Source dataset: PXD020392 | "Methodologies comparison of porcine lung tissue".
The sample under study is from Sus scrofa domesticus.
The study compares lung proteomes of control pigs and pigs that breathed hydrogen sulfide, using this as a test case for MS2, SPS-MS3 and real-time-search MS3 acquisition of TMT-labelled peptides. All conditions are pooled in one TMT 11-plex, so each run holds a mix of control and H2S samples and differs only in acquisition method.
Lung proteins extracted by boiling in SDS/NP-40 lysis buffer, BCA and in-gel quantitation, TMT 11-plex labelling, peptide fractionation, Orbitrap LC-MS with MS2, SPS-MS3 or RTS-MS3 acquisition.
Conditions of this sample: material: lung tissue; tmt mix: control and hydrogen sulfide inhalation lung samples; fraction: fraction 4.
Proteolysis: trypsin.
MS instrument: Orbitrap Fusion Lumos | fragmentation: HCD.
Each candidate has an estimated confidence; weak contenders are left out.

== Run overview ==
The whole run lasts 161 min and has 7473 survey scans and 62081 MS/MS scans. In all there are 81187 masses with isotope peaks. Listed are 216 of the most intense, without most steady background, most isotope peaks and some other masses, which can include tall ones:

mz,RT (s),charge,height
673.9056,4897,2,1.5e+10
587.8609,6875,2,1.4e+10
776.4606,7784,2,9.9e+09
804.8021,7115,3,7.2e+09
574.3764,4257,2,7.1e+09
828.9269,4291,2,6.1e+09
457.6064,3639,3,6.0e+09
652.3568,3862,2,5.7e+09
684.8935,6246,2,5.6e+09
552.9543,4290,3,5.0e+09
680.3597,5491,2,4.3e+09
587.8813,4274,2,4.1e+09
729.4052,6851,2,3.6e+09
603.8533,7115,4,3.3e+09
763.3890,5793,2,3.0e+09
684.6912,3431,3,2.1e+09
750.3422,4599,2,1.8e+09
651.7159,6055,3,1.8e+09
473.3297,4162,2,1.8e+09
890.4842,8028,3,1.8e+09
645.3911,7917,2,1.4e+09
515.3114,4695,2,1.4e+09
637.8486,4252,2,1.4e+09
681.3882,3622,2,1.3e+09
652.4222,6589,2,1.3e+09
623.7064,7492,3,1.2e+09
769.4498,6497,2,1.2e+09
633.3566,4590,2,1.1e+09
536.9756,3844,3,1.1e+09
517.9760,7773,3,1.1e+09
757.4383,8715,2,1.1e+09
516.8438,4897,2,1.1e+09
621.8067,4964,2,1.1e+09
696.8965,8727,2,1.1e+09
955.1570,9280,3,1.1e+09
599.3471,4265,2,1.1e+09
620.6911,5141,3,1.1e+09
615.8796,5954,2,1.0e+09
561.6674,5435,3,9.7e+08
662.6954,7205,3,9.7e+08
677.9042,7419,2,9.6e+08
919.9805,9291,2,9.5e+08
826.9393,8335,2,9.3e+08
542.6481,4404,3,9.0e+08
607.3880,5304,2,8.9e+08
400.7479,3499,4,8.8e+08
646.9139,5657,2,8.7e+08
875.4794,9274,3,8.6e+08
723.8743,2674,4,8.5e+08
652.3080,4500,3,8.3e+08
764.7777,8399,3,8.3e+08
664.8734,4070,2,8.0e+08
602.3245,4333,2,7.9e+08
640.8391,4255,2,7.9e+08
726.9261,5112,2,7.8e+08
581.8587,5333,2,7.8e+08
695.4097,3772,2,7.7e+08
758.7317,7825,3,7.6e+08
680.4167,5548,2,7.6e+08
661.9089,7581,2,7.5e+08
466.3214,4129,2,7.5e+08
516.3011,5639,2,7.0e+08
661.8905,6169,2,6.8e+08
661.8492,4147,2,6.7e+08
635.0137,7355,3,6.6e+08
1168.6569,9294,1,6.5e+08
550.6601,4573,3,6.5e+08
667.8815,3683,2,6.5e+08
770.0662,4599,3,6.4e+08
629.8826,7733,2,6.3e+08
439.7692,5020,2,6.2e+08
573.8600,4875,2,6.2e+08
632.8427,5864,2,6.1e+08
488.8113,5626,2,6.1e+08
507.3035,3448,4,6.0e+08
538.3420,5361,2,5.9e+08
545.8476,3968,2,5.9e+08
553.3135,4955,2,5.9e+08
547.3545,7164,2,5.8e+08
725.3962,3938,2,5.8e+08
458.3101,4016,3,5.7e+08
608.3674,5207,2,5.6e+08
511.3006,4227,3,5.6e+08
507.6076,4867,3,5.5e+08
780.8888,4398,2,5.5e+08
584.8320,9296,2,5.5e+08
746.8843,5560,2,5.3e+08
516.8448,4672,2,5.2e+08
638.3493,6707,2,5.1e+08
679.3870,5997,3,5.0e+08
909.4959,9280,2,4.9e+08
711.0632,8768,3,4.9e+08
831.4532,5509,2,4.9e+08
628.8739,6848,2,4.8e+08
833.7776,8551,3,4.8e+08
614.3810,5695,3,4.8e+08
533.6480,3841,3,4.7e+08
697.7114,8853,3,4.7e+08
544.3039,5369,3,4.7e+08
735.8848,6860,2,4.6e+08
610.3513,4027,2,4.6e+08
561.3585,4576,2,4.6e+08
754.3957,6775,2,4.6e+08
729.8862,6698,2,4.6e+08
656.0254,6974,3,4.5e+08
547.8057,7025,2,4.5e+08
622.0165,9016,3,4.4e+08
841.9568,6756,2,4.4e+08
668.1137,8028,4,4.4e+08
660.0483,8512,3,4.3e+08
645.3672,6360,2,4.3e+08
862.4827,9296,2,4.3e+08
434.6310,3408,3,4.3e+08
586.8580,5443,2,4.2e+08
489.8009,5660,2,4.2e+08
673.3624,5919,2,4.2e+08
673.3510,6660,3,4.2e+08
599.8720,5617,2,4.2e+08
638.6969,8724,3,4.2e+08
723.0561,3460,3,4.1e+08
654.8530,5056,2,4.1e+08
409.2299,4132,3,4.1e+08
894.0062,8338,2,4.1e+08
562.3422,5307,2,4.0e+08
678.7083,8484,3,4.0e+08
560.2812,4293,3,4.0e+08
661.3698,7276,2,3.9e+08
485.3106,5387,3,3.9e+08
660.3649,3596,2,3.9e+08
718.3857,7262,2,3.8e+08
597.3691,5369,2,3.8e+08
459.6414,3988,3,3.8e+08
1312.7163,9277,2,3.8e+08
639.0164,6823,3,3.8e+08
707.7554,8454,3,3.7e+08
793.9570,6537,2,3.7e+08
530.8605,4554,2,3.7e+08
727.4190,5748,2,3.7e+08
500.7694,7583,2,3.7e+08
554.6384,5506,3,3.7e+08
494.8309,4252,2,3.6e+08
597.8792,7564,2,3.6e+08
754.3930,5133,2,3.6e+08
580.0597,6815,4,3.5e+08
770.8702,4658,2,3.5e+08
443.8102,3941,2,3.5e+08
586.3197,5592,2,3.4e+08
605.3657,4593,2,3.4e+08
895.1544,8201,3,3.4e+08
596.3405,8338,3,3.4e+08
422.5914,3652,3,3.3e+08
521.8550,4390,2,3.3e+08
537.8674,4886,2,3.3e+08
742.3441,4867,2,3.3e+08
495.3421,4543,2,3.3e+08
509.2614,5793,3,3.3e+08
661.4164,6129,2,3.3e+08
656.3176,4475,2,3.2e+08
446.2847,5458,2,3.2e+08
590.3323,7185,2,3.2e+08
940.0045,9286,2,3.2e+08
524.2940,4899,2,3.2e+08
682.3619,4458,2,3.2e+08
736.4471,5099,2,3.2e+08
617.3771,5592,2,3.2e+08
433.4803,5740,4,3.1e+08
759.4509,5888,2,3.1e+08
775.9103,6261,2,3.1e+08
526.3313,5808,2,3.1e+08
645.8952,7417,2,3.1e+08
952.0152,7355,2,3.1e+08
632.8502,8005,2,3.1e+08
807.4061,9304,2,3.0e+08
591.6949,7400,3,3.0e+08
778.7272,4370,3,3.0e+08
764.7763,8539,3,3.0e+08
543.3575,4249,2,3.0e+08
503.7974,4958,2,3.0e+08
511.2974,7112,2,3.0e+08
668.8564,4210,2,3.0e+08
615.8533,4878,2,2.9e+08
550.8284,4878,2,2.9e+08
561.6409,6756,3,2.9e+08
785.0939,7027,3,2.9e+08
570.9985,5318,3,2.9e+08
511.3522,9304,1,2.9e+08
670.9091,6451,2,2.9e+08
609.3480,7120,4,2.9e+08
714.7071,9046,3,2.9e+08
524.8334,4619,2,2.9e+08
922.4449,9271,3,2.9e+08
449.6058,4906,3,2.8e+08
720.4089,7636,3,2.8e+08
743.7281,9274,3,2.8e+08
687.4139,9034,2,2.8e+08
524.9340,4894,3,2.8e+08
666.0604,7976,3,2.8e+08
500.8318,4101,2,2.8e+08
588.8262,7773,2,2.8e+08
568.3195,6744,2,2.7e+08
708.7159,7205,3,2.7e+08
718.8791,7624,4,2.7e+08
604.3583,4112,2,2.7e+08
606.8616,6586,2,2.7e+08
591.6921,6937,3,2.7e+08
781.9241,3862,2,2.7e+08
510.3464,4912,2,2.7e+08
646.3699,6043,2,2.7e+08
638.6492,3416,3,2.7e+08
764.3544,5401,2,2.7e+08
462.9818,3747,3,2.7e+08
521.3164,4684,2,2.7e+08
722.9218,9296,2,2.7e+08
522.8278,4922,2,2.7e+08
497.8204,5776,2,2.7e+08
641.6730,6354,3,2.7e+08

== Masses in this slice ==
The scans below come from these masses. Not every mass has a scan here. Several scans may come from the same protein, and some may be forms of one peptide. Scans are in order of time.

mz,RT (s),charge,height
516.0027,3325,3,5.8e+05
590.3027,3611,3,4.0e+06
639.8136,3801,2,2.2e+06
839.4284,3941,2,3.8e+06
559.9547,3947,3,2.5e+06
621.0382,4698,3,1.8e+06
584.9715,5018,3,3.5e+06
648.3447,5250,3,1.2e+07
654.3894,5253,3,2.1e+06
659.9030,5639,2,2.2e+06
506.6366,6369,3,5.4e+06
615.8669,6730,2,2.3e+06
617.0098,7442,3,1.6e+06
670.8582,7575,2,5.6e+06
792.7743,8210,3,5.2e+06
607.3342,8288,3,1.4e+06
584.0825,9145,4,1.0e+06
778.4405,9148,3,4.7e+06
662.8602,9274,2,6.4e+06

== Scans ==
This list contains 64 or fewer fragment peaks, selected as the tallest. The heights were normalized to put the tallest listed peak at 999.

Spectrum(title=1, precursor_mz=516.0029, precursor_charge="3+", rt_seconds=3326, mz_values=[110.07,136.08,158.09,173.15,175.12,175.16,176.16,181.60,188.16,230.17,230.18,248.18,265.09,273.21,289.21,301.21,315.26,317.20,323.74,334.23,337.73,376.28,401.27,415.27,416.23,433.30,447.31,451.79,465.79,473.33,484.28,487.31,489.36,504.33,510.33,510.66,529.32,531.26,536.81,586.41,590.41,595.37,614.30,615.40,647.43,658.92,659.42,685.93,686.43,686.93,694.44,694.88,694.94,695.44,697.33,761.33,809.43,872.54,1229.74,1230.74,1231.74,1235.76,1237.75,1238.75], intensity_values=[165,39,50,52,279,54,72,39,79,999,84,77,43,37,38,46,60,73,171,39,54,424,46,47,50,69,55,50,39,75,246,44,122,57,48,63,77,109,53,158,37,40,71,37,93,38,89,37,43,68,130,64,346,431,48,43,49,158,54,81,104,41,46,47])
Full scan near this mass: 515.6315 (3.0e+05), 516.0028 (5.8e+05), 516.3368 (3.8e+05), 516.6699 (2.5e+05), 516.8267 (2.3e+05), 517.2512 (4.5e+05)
Proposed sequence: [+229.1629]-SK[+229.1629]PQGTIK[+229.1629] [99%]
Ion assignments: 376.28 (y1 +K[+229.1629]), 489.36 (y2 +I), 590.41 (y3 +T), 647.43 (y4 +G), 872.54 (y6 +PQ), 615.40 (y7++ +K[+229.1629]), 317.20 (b1 +[+229.1629]-S), 337.73 (b2++ +K[+229.1629]), 529.32 (b6++), 289.21 (a1), 510.33 (p-NH3+++), 230.17 (cleaved tag), 510.66 (p-NH3+++ isotope)

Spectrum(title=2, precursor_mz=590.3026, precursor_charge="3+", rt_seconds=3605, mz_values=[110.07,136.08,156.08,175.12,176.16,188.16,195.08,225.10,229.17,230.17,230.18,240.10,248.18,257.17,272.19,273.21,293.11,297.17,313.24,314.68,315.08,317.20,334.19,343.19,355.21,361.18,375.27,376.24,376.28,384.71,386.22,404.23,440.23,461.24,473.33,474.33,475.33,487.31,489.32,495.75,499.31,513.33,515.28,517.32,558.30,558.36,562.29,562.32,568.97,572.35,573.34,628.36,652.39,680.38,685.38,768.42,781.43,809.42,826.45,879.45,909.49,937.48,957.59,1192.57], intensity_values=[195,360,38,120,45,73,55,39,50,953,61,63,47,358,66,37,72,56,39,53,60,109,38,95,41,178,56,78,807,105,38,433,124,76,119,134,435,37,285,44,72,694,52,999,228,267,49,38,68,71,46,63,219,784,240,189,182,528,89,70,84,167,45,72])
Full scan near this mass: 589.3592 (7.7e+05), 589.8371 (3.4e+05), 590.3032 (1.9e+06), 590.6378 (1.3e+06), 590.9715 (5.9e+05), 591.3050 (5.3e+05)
Proposed sequence: [+229.1629]-SSLYEQM[+15.9949]GDHK[+229.1629] [99%]
Ion assignments: 376.28 (y1 +K[+229.1629]), 513.33 (y2 +H), 257.17 (y2++), 628.36 (y3 +D), 314.68 (y3++), 685.38 (y4 +G), 343.19 (y4++), 317.20 (b1 +[+229.1629]-S), 404.23 (b2 +S), 517.32 (b3 +L), 680.38 (b4 +Y), 809.42 (b5 +E), 937.48 (b6 +Q), 334.19 (y4-H2O++), 768.42 (y5-CH4SO), 386.22 (b2-H2O), 499.31 (b3-H2O), 1192.57 (b9-CH4SO), 376.24 (a2), 489.32 (a3), 652.39 (a4), 781.43 (a5), 909.49 (a6), 568.97 (p-CH4SO+++), 293.11 (YE internal), 110.07 (imm H), 136.08 (imm Y), 230.17 (cleaved tag)

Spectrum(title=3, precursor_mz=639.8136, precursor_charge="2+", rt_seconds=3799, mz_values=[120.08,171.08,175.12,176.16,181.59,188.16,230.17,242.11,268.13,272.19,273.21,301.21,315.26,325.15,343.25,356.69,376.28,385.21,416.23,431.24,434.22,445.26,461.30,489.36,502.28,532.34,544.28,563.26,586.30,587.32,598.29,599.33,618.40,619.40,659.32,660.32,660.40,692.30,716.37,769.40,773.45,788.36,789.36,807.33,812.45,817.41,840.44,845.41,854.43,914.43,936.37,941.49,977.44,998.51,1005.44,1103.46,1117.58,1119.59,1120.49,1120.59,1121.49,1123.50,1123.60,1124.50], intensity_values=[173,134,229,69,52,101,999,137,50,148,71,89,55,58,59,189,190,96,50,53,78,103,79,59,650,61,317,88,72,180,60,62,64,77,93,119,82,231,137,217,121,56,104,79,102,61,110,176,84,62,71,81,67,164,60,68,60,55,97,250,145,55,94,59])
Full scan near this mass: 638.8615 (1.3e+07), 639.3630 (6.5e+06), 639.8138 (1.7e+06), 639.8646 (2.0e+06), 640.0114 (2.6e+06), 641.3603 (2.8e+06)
Proposed sequence: [+229.1629]-IEDEEC[+57.0215]VR [99%]
Ion assignments: 175.12 (y1 +R), 434.22 (y3 +C[+57.0215]V), 563.26 (y4 +E), 692.30 (y5 +E), 807.33 (y6 +D), 936.37 (y7 +E), 343.25 (b1 +[+229.1629]-I), 587.32 (b3 +ED), 716.37 (b4 +E), 845.41 (b5 +E), 1005.44 (b6 +C[+57.0215]), 315.26 (a1), 817.41 (a5), 977.44 (a6), 230.17 (cleaved tag)

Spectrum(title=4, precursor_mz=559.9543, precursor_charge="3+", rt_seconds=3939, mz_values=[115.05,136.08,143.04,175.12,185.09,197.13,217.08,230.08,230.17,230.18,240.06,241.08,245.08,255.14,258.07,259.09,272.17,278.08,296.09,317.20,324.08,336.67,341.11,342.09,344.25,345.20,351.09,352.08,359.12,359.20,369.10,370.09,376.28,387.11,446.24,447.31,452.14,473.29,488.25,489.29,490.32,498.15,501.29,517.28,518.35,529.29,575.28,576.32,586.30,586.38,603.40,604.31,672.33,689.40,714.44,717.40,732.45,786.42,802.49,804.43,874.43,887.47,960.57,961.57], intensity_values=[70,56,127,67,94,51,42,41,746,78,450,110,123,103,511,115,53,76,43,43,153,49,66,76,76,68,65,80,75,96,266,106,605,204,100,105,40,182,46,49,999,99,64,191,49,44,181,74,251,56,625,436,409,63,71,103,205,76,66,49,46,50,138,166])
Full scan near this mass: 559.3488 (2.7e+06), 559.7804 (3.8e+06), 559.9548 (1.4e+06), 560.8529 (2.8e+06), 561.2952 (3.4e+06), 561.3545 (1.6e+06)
Proposed sequence: [+229.1629]-DTASLSTTPSESPR [99%]
Ion assignments: 175.12 (y1 +R), 272.17 (y2 +P), 359.20 (y3 +S), 488.25 (y4 +E), 575.28 (y5 +S), 672.33 (y6 +P), 336.67 (y6++), 874.43 (y8 +TT), 345.20 (b1 +[+229.1629]-D), 446.24 (b2 +T), 517.28 (b3 +A), 604.31 (b4 +S), 717.40 (b5 +L), 804.43 (b6 +S), 255.14 (y2-NH3), 586.30 (b4-H2O), 786.42 (b6-H2O), 887.47 (b7-H2O), 317.20 (a1), 489.29 (a3), 576.32 (a4), 689.40 (a5), 230.17 (cleaved tag)

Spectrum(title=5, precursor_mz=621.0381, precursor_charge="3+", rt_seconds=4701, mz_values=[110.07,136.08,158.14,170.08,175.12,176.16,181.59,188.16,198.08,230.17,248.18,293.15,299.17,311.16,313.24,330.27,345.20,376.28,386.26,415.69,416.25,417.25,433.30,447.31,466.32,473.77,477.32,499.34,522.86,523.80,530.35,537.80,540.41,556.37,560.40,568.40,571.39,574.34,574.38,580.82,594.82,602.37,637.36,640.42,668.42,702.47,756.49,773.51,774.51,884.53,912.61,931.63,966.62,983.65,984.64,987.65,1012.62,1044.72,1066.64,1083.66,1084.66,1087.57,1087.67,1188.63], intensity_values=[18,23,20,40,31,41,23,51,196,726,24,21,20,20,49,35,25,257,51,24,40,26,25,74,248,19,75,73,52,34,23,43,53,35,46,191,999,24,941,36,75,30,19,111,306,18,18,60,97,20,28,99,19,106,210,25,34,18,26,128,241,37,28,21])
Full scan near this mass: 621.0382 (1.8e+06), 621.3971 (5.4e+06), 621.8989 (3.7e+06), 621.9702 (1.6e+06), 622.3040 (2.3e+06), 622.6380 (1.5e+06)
Proposed sequence: [+229.1629]-DK[+229.1629]ENENIIAK[+229.1629] [90%]
Ion assignments: 376.28 (y1 +K[+229.1629]), 447.31 (y2 +A), 560.40 (y3 +I), 345.20 (b1 +[+229.1629]-D), 416.25 (b3++ +K[+229.1629]E), 537.80 (b5++ +NE), 1188.63 (b6 +N), 594.82 (b6++), 230.17 (cleaved tag)

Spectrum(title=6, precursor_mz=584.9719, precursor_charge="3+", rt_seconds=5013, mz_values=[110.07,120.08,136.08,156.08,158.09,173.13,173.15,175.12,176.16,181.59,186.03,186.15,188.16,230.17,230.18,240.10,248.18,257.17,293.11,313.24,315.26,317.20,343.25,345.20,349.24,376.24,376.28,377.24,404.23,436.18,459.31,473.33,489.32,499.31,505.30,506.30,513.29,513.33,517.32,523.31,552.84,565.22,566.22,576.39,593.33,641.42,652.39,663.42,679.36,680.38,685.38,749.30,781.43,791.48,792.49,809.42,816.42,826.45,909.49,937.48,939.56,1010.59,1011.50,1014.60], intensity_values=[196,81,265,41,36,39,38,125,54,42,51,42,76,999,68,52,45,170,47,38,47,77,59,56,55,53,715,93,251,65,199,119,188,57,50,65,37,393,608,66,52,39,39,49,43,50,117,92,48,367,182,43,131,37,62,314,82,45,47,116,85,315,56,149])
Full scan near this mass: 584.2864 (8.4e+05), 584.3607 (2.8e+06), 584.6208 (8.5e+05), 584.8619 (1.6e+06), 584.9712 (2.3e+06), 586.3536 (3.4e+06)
Against scan 2, this peptide measures about 15.99 Da lighter. The peaks in common include scan 2's b3, b4, b5, b6, y1, y2, y2++ and y4.
Proposed sequence: [+229.1629]-SSLYEQMGDHK[+229.1629] [99%]
Ion assignments: 376.28 (y1 +K[+229.1629]), 513.33 (y2 +H), 257.17 (y2++), 685.38 (y4 +GD), 816.42 (y5 +M), 317.20 (b1 +[+229.1629]-S), 404.23 (b2 +S), 517.32 (b3 +L), 680.38 (b4 +Y), 809.42 (b5 +E), 937.48 (b6 +Q), 499.31 (b3-H2O), 376.24 (a2), 489.32 (a3), 652.39 (a4), 781.43 (a5), 909.49 (a6), 293.11 (YE internal), 110.07 (imm H), 136.08 (imm Y), 230.17 (cleaved tag)

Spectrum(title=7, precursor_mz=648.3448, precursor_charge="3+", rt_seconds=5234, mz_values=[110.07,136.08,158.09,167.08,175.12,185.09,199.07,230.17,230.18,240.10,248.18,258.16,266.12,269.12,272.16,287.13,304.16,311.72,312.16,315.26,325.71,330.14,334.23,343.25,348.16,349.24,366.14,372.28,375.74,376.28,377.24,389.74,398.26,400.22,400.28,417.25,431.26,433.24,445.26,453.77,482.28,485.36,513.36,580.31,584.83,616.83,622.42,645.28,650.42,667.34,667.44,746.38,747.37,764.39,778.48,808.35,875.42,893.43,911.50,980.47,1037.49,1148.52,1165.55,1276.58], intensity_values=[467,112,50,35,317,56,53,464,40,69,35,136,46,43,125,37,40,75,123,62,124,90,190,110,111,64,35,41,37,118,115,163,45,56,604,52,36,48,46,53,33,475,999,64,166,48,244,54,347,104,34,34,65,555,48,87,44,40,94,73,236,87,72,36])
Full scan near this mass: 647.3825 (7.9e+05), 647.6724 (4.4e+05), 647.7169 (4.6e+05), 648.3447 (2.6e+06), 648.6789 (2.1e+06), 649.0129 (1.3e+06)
Proposed sequence: [+229.1629]-LGLHQQGSEPSYLER [99%]
Ion assignments: 175.12 (y1 +R), 304.16 (y2 +E), 417.25 (y3 +L), 580.31 (y4 +Y), 667.34 (y5 +S), 764.39 (y6 +P), 893.43 (y7 +E), 980.47 (y8 +S), 1037.49 (y9 +G), 1165.55 (y10 +Q), 343.25 (b1 +[+229.1629]-L), 400.28 (b2 +G), 513.36 (b3 +L), 650.42 (b4 +H), 325.71 (b4++), 778.48 (b5 +Q), 389.74 (b5++), 453.77 (b6++ +Q), 482.28 (b7++ +G), 158.09 (y1-NH3), 287.13 (y2-NH3), 400.22 (y3-NH3), 746.38 (y6-H2O), 747.37 (y6-NH3), 875.42 (y7-H2O), 1148.52 (y10-NH3), 1276.58 (y11-NH3), 445.26 (b6-NH3++), 315.26 (a1), 372.28 (a2), 485.36 (a3), 622.42 (a4), 167.08 (PS-H2O internal), 185.09 (PS internal), 266.12 (HQ internal), 330.14 (PSY-H2O internal), 348.16 (PSY internal), 110.07 (imm H), 136.08 (imm Y), 230.17 (cleaved tag)

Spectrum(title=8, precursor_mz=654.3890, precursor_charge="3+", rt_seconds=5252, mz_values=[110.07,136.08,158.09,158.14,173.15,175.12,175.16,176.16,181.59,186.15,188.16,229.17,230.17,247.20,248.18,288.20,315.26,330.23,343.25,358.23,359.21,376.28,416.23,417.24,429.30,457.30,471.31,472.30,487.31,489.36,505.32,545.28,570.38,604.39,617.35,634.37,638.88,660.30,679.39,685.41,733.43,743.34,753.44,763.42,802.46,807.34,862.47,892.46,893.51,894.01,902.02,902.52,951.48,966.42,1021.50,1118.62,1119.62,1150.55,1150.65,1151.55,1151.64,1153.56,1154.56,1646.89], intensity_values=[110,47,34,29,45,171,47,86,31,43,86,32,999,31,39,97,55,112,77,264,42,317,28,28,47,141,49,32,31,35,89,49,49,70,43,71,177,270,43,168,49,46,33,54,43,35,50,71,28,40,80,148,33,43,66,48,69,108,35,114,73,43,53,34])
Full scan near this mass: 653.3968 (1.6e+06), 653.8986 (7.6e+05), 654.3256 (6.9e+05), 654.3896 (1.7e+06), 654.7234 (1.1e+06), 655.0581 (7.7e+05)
Proposed sequence: [+229.1629]-QVLDGK[+229.1629]EEVEK[+229.1629] [99%]
Ion assignments: 376.28 (y1 +K[+229.1629]), 505.32 (y2 +E), 604.39 (y3 +V), 733.43 (y4 +E), 862.47 (y5 +E), 638.88 (y7++ +GK[+229.1629]), 802.46 (y10++ +VLD), 358.23 (b1 +[+229.1629]-Q), 457.30 (b2 +V), 570.38 (b3 +L), 685.41 (b4 +D), 679.39 (b8++), 487.31 (y2-H2O), 330.23 (a1), 429.30 (a2), 230.17 (cleaved tag)

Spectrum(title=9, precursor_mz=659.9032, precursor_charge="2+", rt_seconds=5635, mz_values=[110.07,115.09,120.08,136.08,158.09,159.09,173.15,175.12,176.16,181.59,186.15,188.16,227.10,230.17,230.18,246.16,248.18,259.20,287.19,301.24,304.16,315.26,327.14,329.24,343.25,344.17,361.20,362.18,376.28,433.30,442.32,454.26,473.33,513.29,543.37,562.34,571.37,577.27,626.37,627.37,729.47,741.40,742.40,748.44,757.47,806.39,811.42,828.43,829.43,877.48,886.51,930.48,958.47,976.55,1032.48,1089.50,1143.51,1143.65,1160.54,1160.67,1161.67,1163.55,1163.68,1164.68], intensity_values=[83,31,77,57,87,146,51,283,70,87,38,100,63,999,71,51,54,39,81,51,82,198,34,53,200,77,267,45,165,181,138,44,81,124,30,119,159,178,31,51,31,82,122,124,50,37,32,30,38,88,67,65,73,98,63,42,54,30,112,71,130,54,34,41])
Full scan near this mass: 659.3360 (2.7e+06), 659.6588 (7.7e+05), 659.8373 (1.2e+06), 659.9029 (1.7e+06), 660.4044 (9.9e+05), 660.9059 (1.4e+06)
Proposed sequence: [+229.1629]-IVESVEGK[+229.1629] [99%]
Ion assignments: 376.28 (y1 +K[+229.1629]), 433.30 (y2 +G), 562.34 (y3 +E), 748.44 (y5 +SV), 877.48 (y6 +E), 976.55 (y7 +V), 343.25 (b1 +[+229.1629]-I), 442.32 (b2 +V), 571.37 (b3 +E), 757.47 (b5 +SV), 886.51 (b6 +E), 315.26 (a1), 543.37 (a3), 729.47 (a5), 230.17 (cleaved tag)
Likely co-fragmented peptide: [+229.1629]-GPEIDSEWR (2+), giving 175.12 (y1), 361.20 (y2), 513.29 (b3), 577.27 (y4), 626.37 (b4), 741.40 (b5), 828.43 (b6)

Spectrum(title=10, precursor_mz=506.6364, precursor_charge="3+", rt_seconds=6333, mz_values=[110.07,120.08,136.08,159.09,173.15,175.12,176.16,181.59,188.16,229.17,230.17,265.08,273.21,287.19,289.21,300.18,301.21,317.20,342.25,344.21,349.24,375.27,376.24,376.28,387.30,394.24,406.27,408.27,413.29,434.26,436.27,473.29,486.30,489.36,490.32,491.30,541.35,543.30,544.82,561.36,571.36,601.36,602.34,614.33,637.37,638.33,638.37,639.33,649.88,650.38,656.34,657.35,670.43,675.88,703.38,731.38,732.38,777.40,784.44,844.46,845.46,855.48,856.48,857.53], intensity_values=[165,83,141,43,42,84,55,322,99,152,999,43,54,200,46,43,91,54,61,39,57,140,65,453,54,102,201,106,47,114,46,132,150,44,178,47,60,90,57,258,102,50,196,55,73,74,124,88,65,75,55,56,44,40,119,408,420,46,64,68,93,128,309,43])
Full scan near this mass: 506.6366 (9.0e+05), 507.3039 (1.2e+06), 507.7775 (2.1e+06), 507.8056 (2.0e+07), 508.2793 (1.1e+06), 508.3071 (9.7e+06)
Proposed sequence: [+229.1629]-AATEELLANK[+229.1629] [99%]
Ion assignments: 376.28 (y1 +K[+229.1629]), 490.32 (y2 +N), 561.36 (y3 +A), 301.21 (b1 +[+229.1629]-A), 473.29 (b3 +AT), 602.34 (b4 +E), 731.38 (b5 +E), 844.46 (b6 +L), 273.21 (a1), 703.38 (a5), 230.17 (cleaved tag)

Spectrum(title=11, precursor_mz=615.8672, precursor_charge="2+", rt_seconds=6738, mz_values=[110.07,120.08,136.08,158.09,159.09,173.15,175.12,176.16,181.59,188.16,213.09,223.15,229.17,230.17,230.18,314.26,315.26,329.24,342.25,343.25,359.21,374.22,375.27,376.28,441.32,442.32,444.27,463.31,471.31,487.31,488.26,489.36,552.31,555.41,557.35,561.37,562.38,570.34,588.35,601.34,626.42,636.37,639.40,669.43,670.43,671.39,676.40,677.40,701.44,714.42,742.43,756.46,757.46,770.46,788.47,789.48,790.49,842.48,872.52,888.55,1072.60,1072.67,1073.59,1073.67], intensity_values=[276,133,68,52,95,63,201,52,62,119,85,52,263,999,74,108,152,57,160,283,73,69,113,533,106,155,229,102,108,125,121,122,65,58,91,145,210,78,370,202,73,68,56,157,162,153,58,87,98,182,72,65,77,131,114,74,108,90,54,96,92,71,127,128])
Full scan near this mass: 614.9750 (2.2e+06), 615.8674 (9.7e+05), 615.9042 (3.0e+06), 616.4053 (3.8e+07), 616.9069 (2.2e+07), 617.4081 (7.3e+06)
Proposed sequence: [+229.1629]-EELLQTLR [90%]
Ion assignments: 175.12 (y1 +R), 872.52 (y7), 359.21 (b1 +[+229.1629]-E), 488.26 (b2 +E), 601.34 (b3 +L), 714.42 (b4 +L), 842.48 (b5 +Q), 158.09 (y1-NH3), 230.17 (cleaved tag)
Likely co-fragmented peptide: [+229.1629]-LVLDSVK[+229.1629] (2+), giving 376.28 (y1), 442.32 (b2), 555.41 (b3), 562.38 (y3), 670.43 (b4), 677.40 (y4), 757.46 (b5), 790.49 (y5)

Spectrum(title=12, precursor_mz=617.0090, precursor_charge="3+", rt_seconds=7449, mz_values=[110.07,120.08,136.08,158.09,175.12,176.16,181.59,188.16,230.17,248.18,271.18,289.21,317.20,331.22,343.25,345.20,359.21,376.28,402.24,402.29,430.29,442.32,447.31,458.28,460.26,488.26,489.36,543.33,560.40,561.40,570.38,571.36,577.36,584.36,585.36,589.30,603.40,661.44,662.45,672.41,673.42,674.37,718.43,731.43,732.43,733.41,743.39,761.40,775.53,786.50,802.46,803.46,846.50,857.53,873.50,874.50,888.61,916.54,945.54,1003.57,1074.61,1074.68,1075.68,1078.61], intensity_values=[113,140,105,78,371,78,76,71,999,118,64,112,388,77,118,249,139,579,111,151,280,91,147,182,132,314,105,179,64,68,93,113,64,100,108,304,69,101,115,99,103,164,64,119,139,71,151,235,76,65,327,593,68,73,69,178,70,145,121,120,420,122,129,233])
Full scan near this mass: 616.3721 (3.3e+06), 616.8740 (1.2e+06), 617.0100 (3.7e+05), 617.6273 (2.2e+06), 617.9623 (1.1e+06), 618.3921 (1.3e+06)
Proposed sequence: [+229.1629]-LAEMSLEQDNIK[+229.1629] [99%]
Ion assignments: 376.28 (y1 +K[+229.1629]), 489.36 (y2 +I), 603.40 (y3 +N), 718.43 (y4 +D), 343.25 (b1 +[+229.1629]-L), 543.33 (b3 +AE), 674.37 (b4 +M), 761.40 (b5 +S), 743.39 (b5-H2O), 733.41 (a5), 230.17 (cleaved tag)
Likely co-fragmented peptide: [+229.1629]-DLLTLAK[+229.1629] (2+), giving 447.31 (y2), 458.28 (b2), 560.40 (y3), 571.36 (b3), 661.44 (y4), 672.41 (b4)

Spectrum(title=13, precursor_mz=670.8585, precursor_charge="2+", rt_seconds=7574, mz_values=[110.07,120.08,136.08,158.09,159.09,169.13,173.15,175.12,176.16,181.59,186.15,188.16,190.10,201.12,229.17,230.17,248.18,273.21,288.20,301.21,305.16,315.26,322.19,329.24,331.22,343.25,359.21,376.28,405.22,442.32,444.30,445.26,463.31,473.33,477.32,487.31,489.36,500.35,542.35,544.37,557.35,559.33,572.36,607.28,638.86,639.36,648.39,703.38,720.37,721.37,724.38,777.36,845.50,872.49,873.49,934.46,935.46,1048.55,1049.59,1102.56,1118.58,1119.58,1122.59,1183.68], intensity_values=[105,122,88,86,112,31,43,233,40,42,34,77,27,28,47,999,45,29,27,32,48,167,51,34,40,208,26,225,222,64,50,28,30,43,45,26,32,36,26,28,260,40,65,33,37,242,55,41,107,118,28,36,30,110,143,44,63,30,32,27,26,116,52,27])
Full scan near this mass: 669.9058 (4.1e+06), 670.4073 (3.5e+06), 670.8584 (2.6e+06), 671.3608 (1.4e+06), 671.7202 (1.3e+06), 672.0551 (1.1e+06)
Proposed sequence: [+229.1629]-IVDISDM[+15.9949]FR [99%]
Ion assignments: 175.12 (y1 +R), 322.19 (y2 +F), 343.25 (b1 +[+229.1629]-I), 442.32 (b2 +V), 557.35 (b3 +D), 872.49 (b6 +ISD), 158.09 (y1-NH3), 305.16 (y2-NH3), 405.22 (y3-CH4SO), 607.28 (y5-CH4SO), 720.37 (y6-CH4SO), 934.46 (y8-CH4SO), 315.26 (a1), 638.86 (p-CH4SO++), 120.08 (imm F), 230.17 (cleaved tag)

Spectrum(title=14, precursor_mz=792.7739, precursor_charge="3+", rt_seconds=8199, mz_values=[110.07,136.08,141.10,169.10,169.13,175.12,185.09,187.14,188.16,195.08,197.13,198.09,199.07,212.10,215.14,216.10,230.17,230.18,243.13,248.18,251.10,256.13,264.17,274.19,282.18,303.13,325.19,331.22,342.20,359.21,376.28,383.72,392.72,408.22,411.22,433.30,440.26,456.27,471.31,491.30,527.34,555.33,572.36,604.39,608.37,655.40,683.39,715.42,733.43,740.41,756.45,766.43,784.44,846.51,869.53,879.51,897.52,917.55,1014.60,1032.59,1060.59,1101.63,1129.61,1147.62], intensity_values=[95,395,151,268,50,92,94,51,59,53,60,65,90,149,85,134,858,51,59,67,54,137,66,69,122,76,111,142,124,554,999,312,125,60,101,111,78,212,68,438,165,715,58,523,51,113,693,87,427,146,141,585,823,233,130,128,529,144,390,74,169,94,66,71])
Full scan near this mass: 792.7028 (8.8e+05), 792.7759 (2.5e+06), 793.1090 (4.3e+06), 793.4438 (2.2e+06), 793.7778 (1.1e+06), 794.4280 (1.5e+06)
Proposed sequence: [+229.1629]-EPVQTLYSQSPALELDK[+229.1629] [99%]
Ion assignments: 376.28 (y1 +K[+229.1629]), 491.30 (y2 +D), 604.39 (y3 +L), 733.43 (y4 +E), 846.51 (y5 +L), 917.55 (y6 +A), 1014.60 (y7 +P), 1101.63 (y8 +S), 359.21 (b1 +[+229.1629]-E), 456.27 (b2 +P), 555.33 (b3 +V), 683.39 (b4 +Q), 784.44 (b5 +T), 897.52 (b6 +L), 1060.59 (b7 +Y), 1147.62 (b8 +S), 715.42 (y4-H2O), 766.43 (b5-H2O), 879.51 (b6-H2O), 1129.61 (b8-H2O), 331.22 (a1), 527.34 (a3), 655.40 (a4), 756.45 (a5), 869.53 (a6), 1032.59 (a7), 141.10 (PA-CO internal), 169.10 (PA internal), 169.13 (PV-CO internal), 185.09 (SP internal), 187.14 (TL-CO internal), 197.13 (PV internal), 198.09 (SQ-H2O internal), 215.14 (TL internal), 216.10 (SQ internal), 243.13 (LE internal), 251.10 (YS internal), 256.13 (SPA internal), 282.18 (PAL internal), 303.13 (SQS internal), 325.19 (PVQ internal), 411.22 (PALE internal), 136.08 (imm Y), 230.17 (cleaved tag)

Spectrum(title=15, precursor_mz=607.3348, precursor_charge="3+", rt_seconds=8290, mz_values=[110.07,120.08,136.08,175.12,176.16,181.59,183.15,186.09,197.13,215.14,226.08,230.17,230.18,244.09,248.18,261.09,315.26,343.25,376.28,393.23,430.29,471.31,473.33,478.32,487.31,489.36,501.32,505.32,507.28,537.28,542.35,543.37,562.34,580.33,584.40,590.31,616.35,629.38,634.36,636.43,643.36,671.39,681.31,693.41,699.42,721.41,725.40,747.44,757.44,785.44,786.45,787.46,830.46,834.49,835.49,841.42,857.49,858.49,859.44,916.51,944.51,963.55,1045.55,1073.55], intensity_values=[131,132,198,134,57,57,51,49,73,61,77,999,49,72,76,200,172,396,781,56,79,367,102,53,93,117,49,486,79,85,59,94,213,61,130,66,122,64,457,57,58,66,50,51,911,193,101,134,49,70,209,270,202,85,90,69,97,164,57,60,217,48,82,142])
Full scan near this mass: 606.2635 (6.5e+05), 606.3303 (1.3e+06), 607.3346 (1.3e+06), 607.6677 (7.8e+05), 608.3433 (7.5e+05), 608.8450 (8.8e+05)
Proposed sequence: [+229.1629]-LQLDMNELEEK[+229.1629] [99%]
Ion assignments: 376.28 (y1 +K[+229.1629]), 505.32 (y2 +E), 634.36 (y3 +E), 747.44 (y4 +L), 343.25 (b1 +[+229.1629]-L), 471.31 (b2 +Q), 584.40 (b3 +L), 699.42 (b4 +D), 830.46 (b5 +M), 944.51 (b6 +N), 1073.55 (b7 +E), 487.31 (y2-H2O), 616.35 (y3-H2O), 315.26 (a1), 916.51 (a6), 1045.55 (a7), 226.08 (NE-H2O internal), 244.09 (NE internal), 230.17 (cleaved tag)

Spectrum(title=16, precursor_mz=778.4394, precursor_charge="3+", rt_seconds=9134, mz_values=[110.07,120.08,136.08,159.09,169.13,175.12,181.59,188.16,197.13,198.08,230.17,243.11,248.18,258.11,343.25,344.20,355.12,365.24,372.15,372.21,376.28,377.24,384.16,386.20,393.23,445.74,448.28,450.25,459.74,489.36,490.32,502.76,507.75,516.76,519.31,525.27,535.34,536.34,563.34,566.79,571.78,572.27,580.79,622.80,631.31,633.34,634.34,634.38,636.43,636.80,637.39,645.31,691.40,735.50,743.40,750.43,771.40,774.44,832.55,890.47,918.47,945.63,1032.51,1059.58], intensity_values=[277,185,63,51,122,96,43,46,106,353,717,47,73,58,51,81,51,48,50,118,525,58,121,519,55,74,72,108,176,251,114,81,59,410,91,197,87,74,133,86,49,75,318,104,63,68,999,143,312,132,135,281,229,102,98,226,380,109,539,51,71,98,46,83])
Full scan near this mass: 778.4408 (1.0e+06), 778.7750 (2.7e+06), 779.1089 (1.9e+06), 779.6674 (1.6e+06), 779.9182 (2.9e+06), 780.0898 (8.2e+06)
Proposed sequence: [+229.1629]-FAADHFNQEVLPVFLK[+229.1629] [99%]
Ion assignments: 376.28 (y1 +K[+229.1629]), 489.36 (y2 +L), 636.43 (y3 +F), 735.50 (y4 +V), 832.55 (y5 +P), 945.63 (y6 +L), 377.24 (b1 +[+229.1629]-F), 448.28 (b2 +A), 519.31 (b3 +A), 634.34 (b4 +D), 771.40 (b5 +H), 386.20 (b5++), 918.47 (b6 +F), 459.74 (b6++), 1032.51 (b7 +N), 516.76 (b7++), 580.79 (b8++ +Q), 645.31 (b9++ +E), 507.75 (b7-H2O++), 571.78 (b8-H2O++), 572.27 (b8-NH3++), 636.80 (b9-NH3++), 743.40 (a5), 890.47 (a6), 169.13 (PV-CO internal), 197.13 (PV internal), 243.11 (NQ internal), 258.11 (QE internal), 344.20 (PVF internal), 372.15 (NQE internal), 110.07 (imm H), 120.08 (imm F), 230.17 (cleaved tag)

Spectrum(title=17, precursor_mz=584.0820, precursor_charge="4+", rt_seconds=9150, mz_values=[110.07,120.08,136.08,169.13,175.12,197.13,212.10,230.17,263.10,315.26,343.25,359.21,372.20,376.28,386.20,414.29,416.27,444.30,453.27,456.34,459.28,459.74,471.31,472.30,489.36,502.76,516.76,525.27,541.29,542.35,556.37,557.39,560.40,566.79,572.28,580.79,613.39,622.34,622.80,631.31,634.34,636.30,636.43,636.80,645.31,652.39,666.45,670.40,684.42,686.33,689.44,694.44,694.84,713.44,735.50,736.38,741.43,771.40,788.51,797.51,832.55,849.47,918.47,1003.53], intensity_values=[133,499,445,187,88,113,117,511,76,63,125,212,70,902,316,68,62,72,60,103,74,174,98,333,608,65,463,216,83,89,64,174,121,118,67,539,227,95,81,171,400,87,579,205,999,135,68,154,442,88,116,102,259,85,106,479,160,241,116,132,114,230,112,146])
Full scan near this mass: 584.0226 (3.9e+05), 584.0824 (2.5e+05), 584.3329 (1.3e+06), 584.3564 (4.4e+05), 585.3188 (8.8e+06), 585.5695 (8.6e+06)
Same neutral mass as scan 16, in a different charge state and at about the same time. The peaks in common include that scan's b7++, b8++, b9++, y1, y2, y3, y4 and y5.
Proposed sequence: [+229.1629]-FAADHFNQEVLPVFLK[+229.1629] [99%]
Ion assignments: 376.28 (y1 +K[+229.1629]), 489.36 (y2 +L), 636.43 (y3 +F), 735.50 (y4 +V), 832.55 (y5 +P), 634.34 (b4), 771.40 (b5 +H), 386.20 (b5++), 918.47 (b6 +F), 459.74 (b6++), 516.76 (b7++ +N), 580.79 (b8++ +Q), 645.31 (b9++ +E), 694.84 (b10++ +V), 572.28 (b8-NH3++), 636.30 (b9-H2O++), 636.80 (b9-NH3++), 686.33 (b10-NH3++), 169.13 (PV-CO internal), 197.13 (PV internal), 110.07 (imm H), 120.08 (imm F), 230.17 (cleaved tag)
Likely co-fragmented peptide: [+229.1629]-GATYNIIVEALK[+229.1629] (3+), giving 459.28 (b3), 560.40 (y3), 622.34 (b4), 689.44 (y4), 736.38 (b5), 788.51 (y5), 849.47 (b6)

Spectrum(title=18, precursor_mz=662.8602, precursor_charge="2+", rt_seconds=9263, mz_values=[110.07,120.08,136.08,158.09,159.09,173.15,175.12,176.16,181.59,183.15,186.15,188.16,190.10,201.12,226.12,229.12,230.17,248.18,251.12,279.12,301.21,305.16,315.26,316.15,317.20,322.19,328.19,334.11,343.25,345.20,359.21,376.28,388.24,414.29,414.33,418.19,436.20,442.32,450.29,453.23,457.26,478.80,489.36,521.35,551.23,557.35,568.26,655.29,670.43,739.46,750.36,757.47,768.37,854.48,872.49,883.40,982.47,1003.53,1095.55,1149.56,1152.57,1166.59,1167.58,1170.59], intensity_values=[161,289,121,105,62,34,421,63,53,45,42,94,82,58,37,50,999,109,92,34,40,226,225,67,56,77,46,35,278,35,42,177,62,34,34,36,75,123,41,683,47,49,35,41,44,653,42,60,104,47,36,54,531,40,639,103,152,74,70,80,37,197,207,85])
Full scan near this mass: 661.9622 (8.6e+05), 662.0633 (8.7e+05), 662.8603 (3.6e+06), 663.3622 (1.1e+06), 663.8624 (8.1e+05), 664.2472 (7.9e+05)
Relative to scan 13, the neutral mass is about 16.00 Da lighter. Shared peaks include scan 13's b1, b2, b3, b6, y1 and y2.
Proposed sequence: [+229.1629]-IVDISDMFR [99%]
Ion assignments: 175.12 (y1 +R), 322.19 (y2 +F), 453.23 (y3 +M), 568.26 (y4 +D), 655.29 (y5 +S), 768.37 (y6 +I), 883.40 (y7 +D), 982.47 (y8 +V), 343.25 (b1 +[+229.1629]-I), 442.32 (b2 +V), 557.35 (b3 +D), 670.43 (b4 +I), 757.47 (b5 +S), 872.49 (b6 +D), 1003.53 (b7 +M), 158.09 (y1-NH3), 305.16 (y2-NH3), 436.20 (y3-NH3), 551.23 (y4-NH3), 750.36 (y6-H2O), 739.46 (b5-H2O), 854.48 (b6-H2O), 315.26 (a1), 414.33 (a2), 201.12 (IS internal), 229.12 (DI internal), 251.12 (MF-CO internal), 279.12 (MF internal), 316.15 (DIS internal), 328.19 (VDI internal), 334.11 (SDM internal), 120.08 (imm F), 230.17 (cleaved tag)

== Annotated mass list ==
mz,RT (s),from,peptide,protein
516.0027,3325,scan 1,[+229.1629]-SK[+229.1629]PQGTIK[+229.1629],DARS2
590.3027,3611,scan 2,[+229.1629]-SSLYEQM[+15.9949]GDHK[+229.1629],GTF3C3
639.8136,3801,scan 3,[+229.1629]-IEDEEC[+57.0215]VR,CDC73
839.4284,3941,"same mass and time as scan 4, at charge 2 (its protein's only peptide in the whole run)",[+229.1629]-DTASLSTTPSESPR,GPHN (rests on one peptide)
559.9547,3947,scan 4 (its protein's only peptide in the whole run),[+229.1629]-DTASLSTTPSESPR,GPHN (rests on one peptide)
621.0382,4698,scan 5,[+229.1629]-DK[+229.1629]ENENIIAK[+229.1629],TATA element modulatory factor 1 TATA binding domain-containing protein (A0A8D0WSI3)
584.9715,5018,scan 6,[+229.1629]-SSLYEQMGDHK[+229.1629],GTF3C3
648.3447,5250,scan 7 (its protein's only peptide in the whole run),[+229.1629]-LGLHQQGSEPSYLER,WDR18 (rests on one peptide)
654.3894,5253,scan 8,[+229.1629]-QVLDGK[+229.1629]EEVEK[+229.1629],TATA element modulatory factor 1 TATA binding domain-containing protein (A0A8D0WSI3)
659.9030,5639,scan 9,[+229.1629]-IVESVEGK[+229.1629],TATA element modulatory factor 1 TATA binding domain-containing protein (A0A8D0WSI3)
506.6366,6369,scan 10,[+229.1629]-AATEELLANK[+229.1629],TATA element modulatory factor 1 TATA binding domain-containing protein (A0A8D0WSI3)
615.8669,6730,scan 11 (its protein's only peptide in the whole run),[+229.1629]-EELLQTLR,CTU2 (rests on one peptide)
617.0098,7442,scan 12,[+229.1629]-LAEMSLEQDNIK[+229.1629],GTF3C3
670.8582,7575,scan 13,[+229.1629]-IVDISDM[+15.9949]FR,DARS2
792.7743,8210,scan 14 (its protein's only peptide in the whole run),[+229.1629]-EPVQTLYSQSPALELDK[+229.1629],NRBP1 (rests on one peptide)
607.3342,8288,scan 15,[+229.1629]-LQLDMNELEEK[+229.1629],TATA element modulatory factor 1 TATA binding domain-containing protein (A0A8D0WSI3)
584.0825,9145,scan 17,[+229.1629]-FAADHFNQEVLPVFLK[+229.1629],DARS2
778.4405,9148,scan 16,[+229.1629]-FAADHFNQEVLPVFLK[+229.1629],DARS2
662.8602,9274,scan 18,[+229.1629]-IVDISDMFR,DARS2

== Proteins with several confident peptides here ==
- Scans 1, 13, 16, 17 and 18: 3 peptides of Aspartate--tRNA ligase, mitochondrial (DARS2, A0A8D1CHY2). These scans cover residues 339-347, 359-366 and 388-403 of its 651 residues.
- Scans 2, 6 and 12: 2 peptides of Ral transcription factor IIIC subunit 3 (GTF3C3, A0A8D0IJS6). These scans cover residues 222-233 and 257-267 of its 893 residues.
- Scans 5, 8, 9, 10 and 15: 5 peptides of TATA element modulatory factor 1 TATA binding domain-containing protein (A0A8D0WSI3). These scans cover residues 369-376, 586-595, 612-622, 645-655 and 819-828 of its 1096 residues.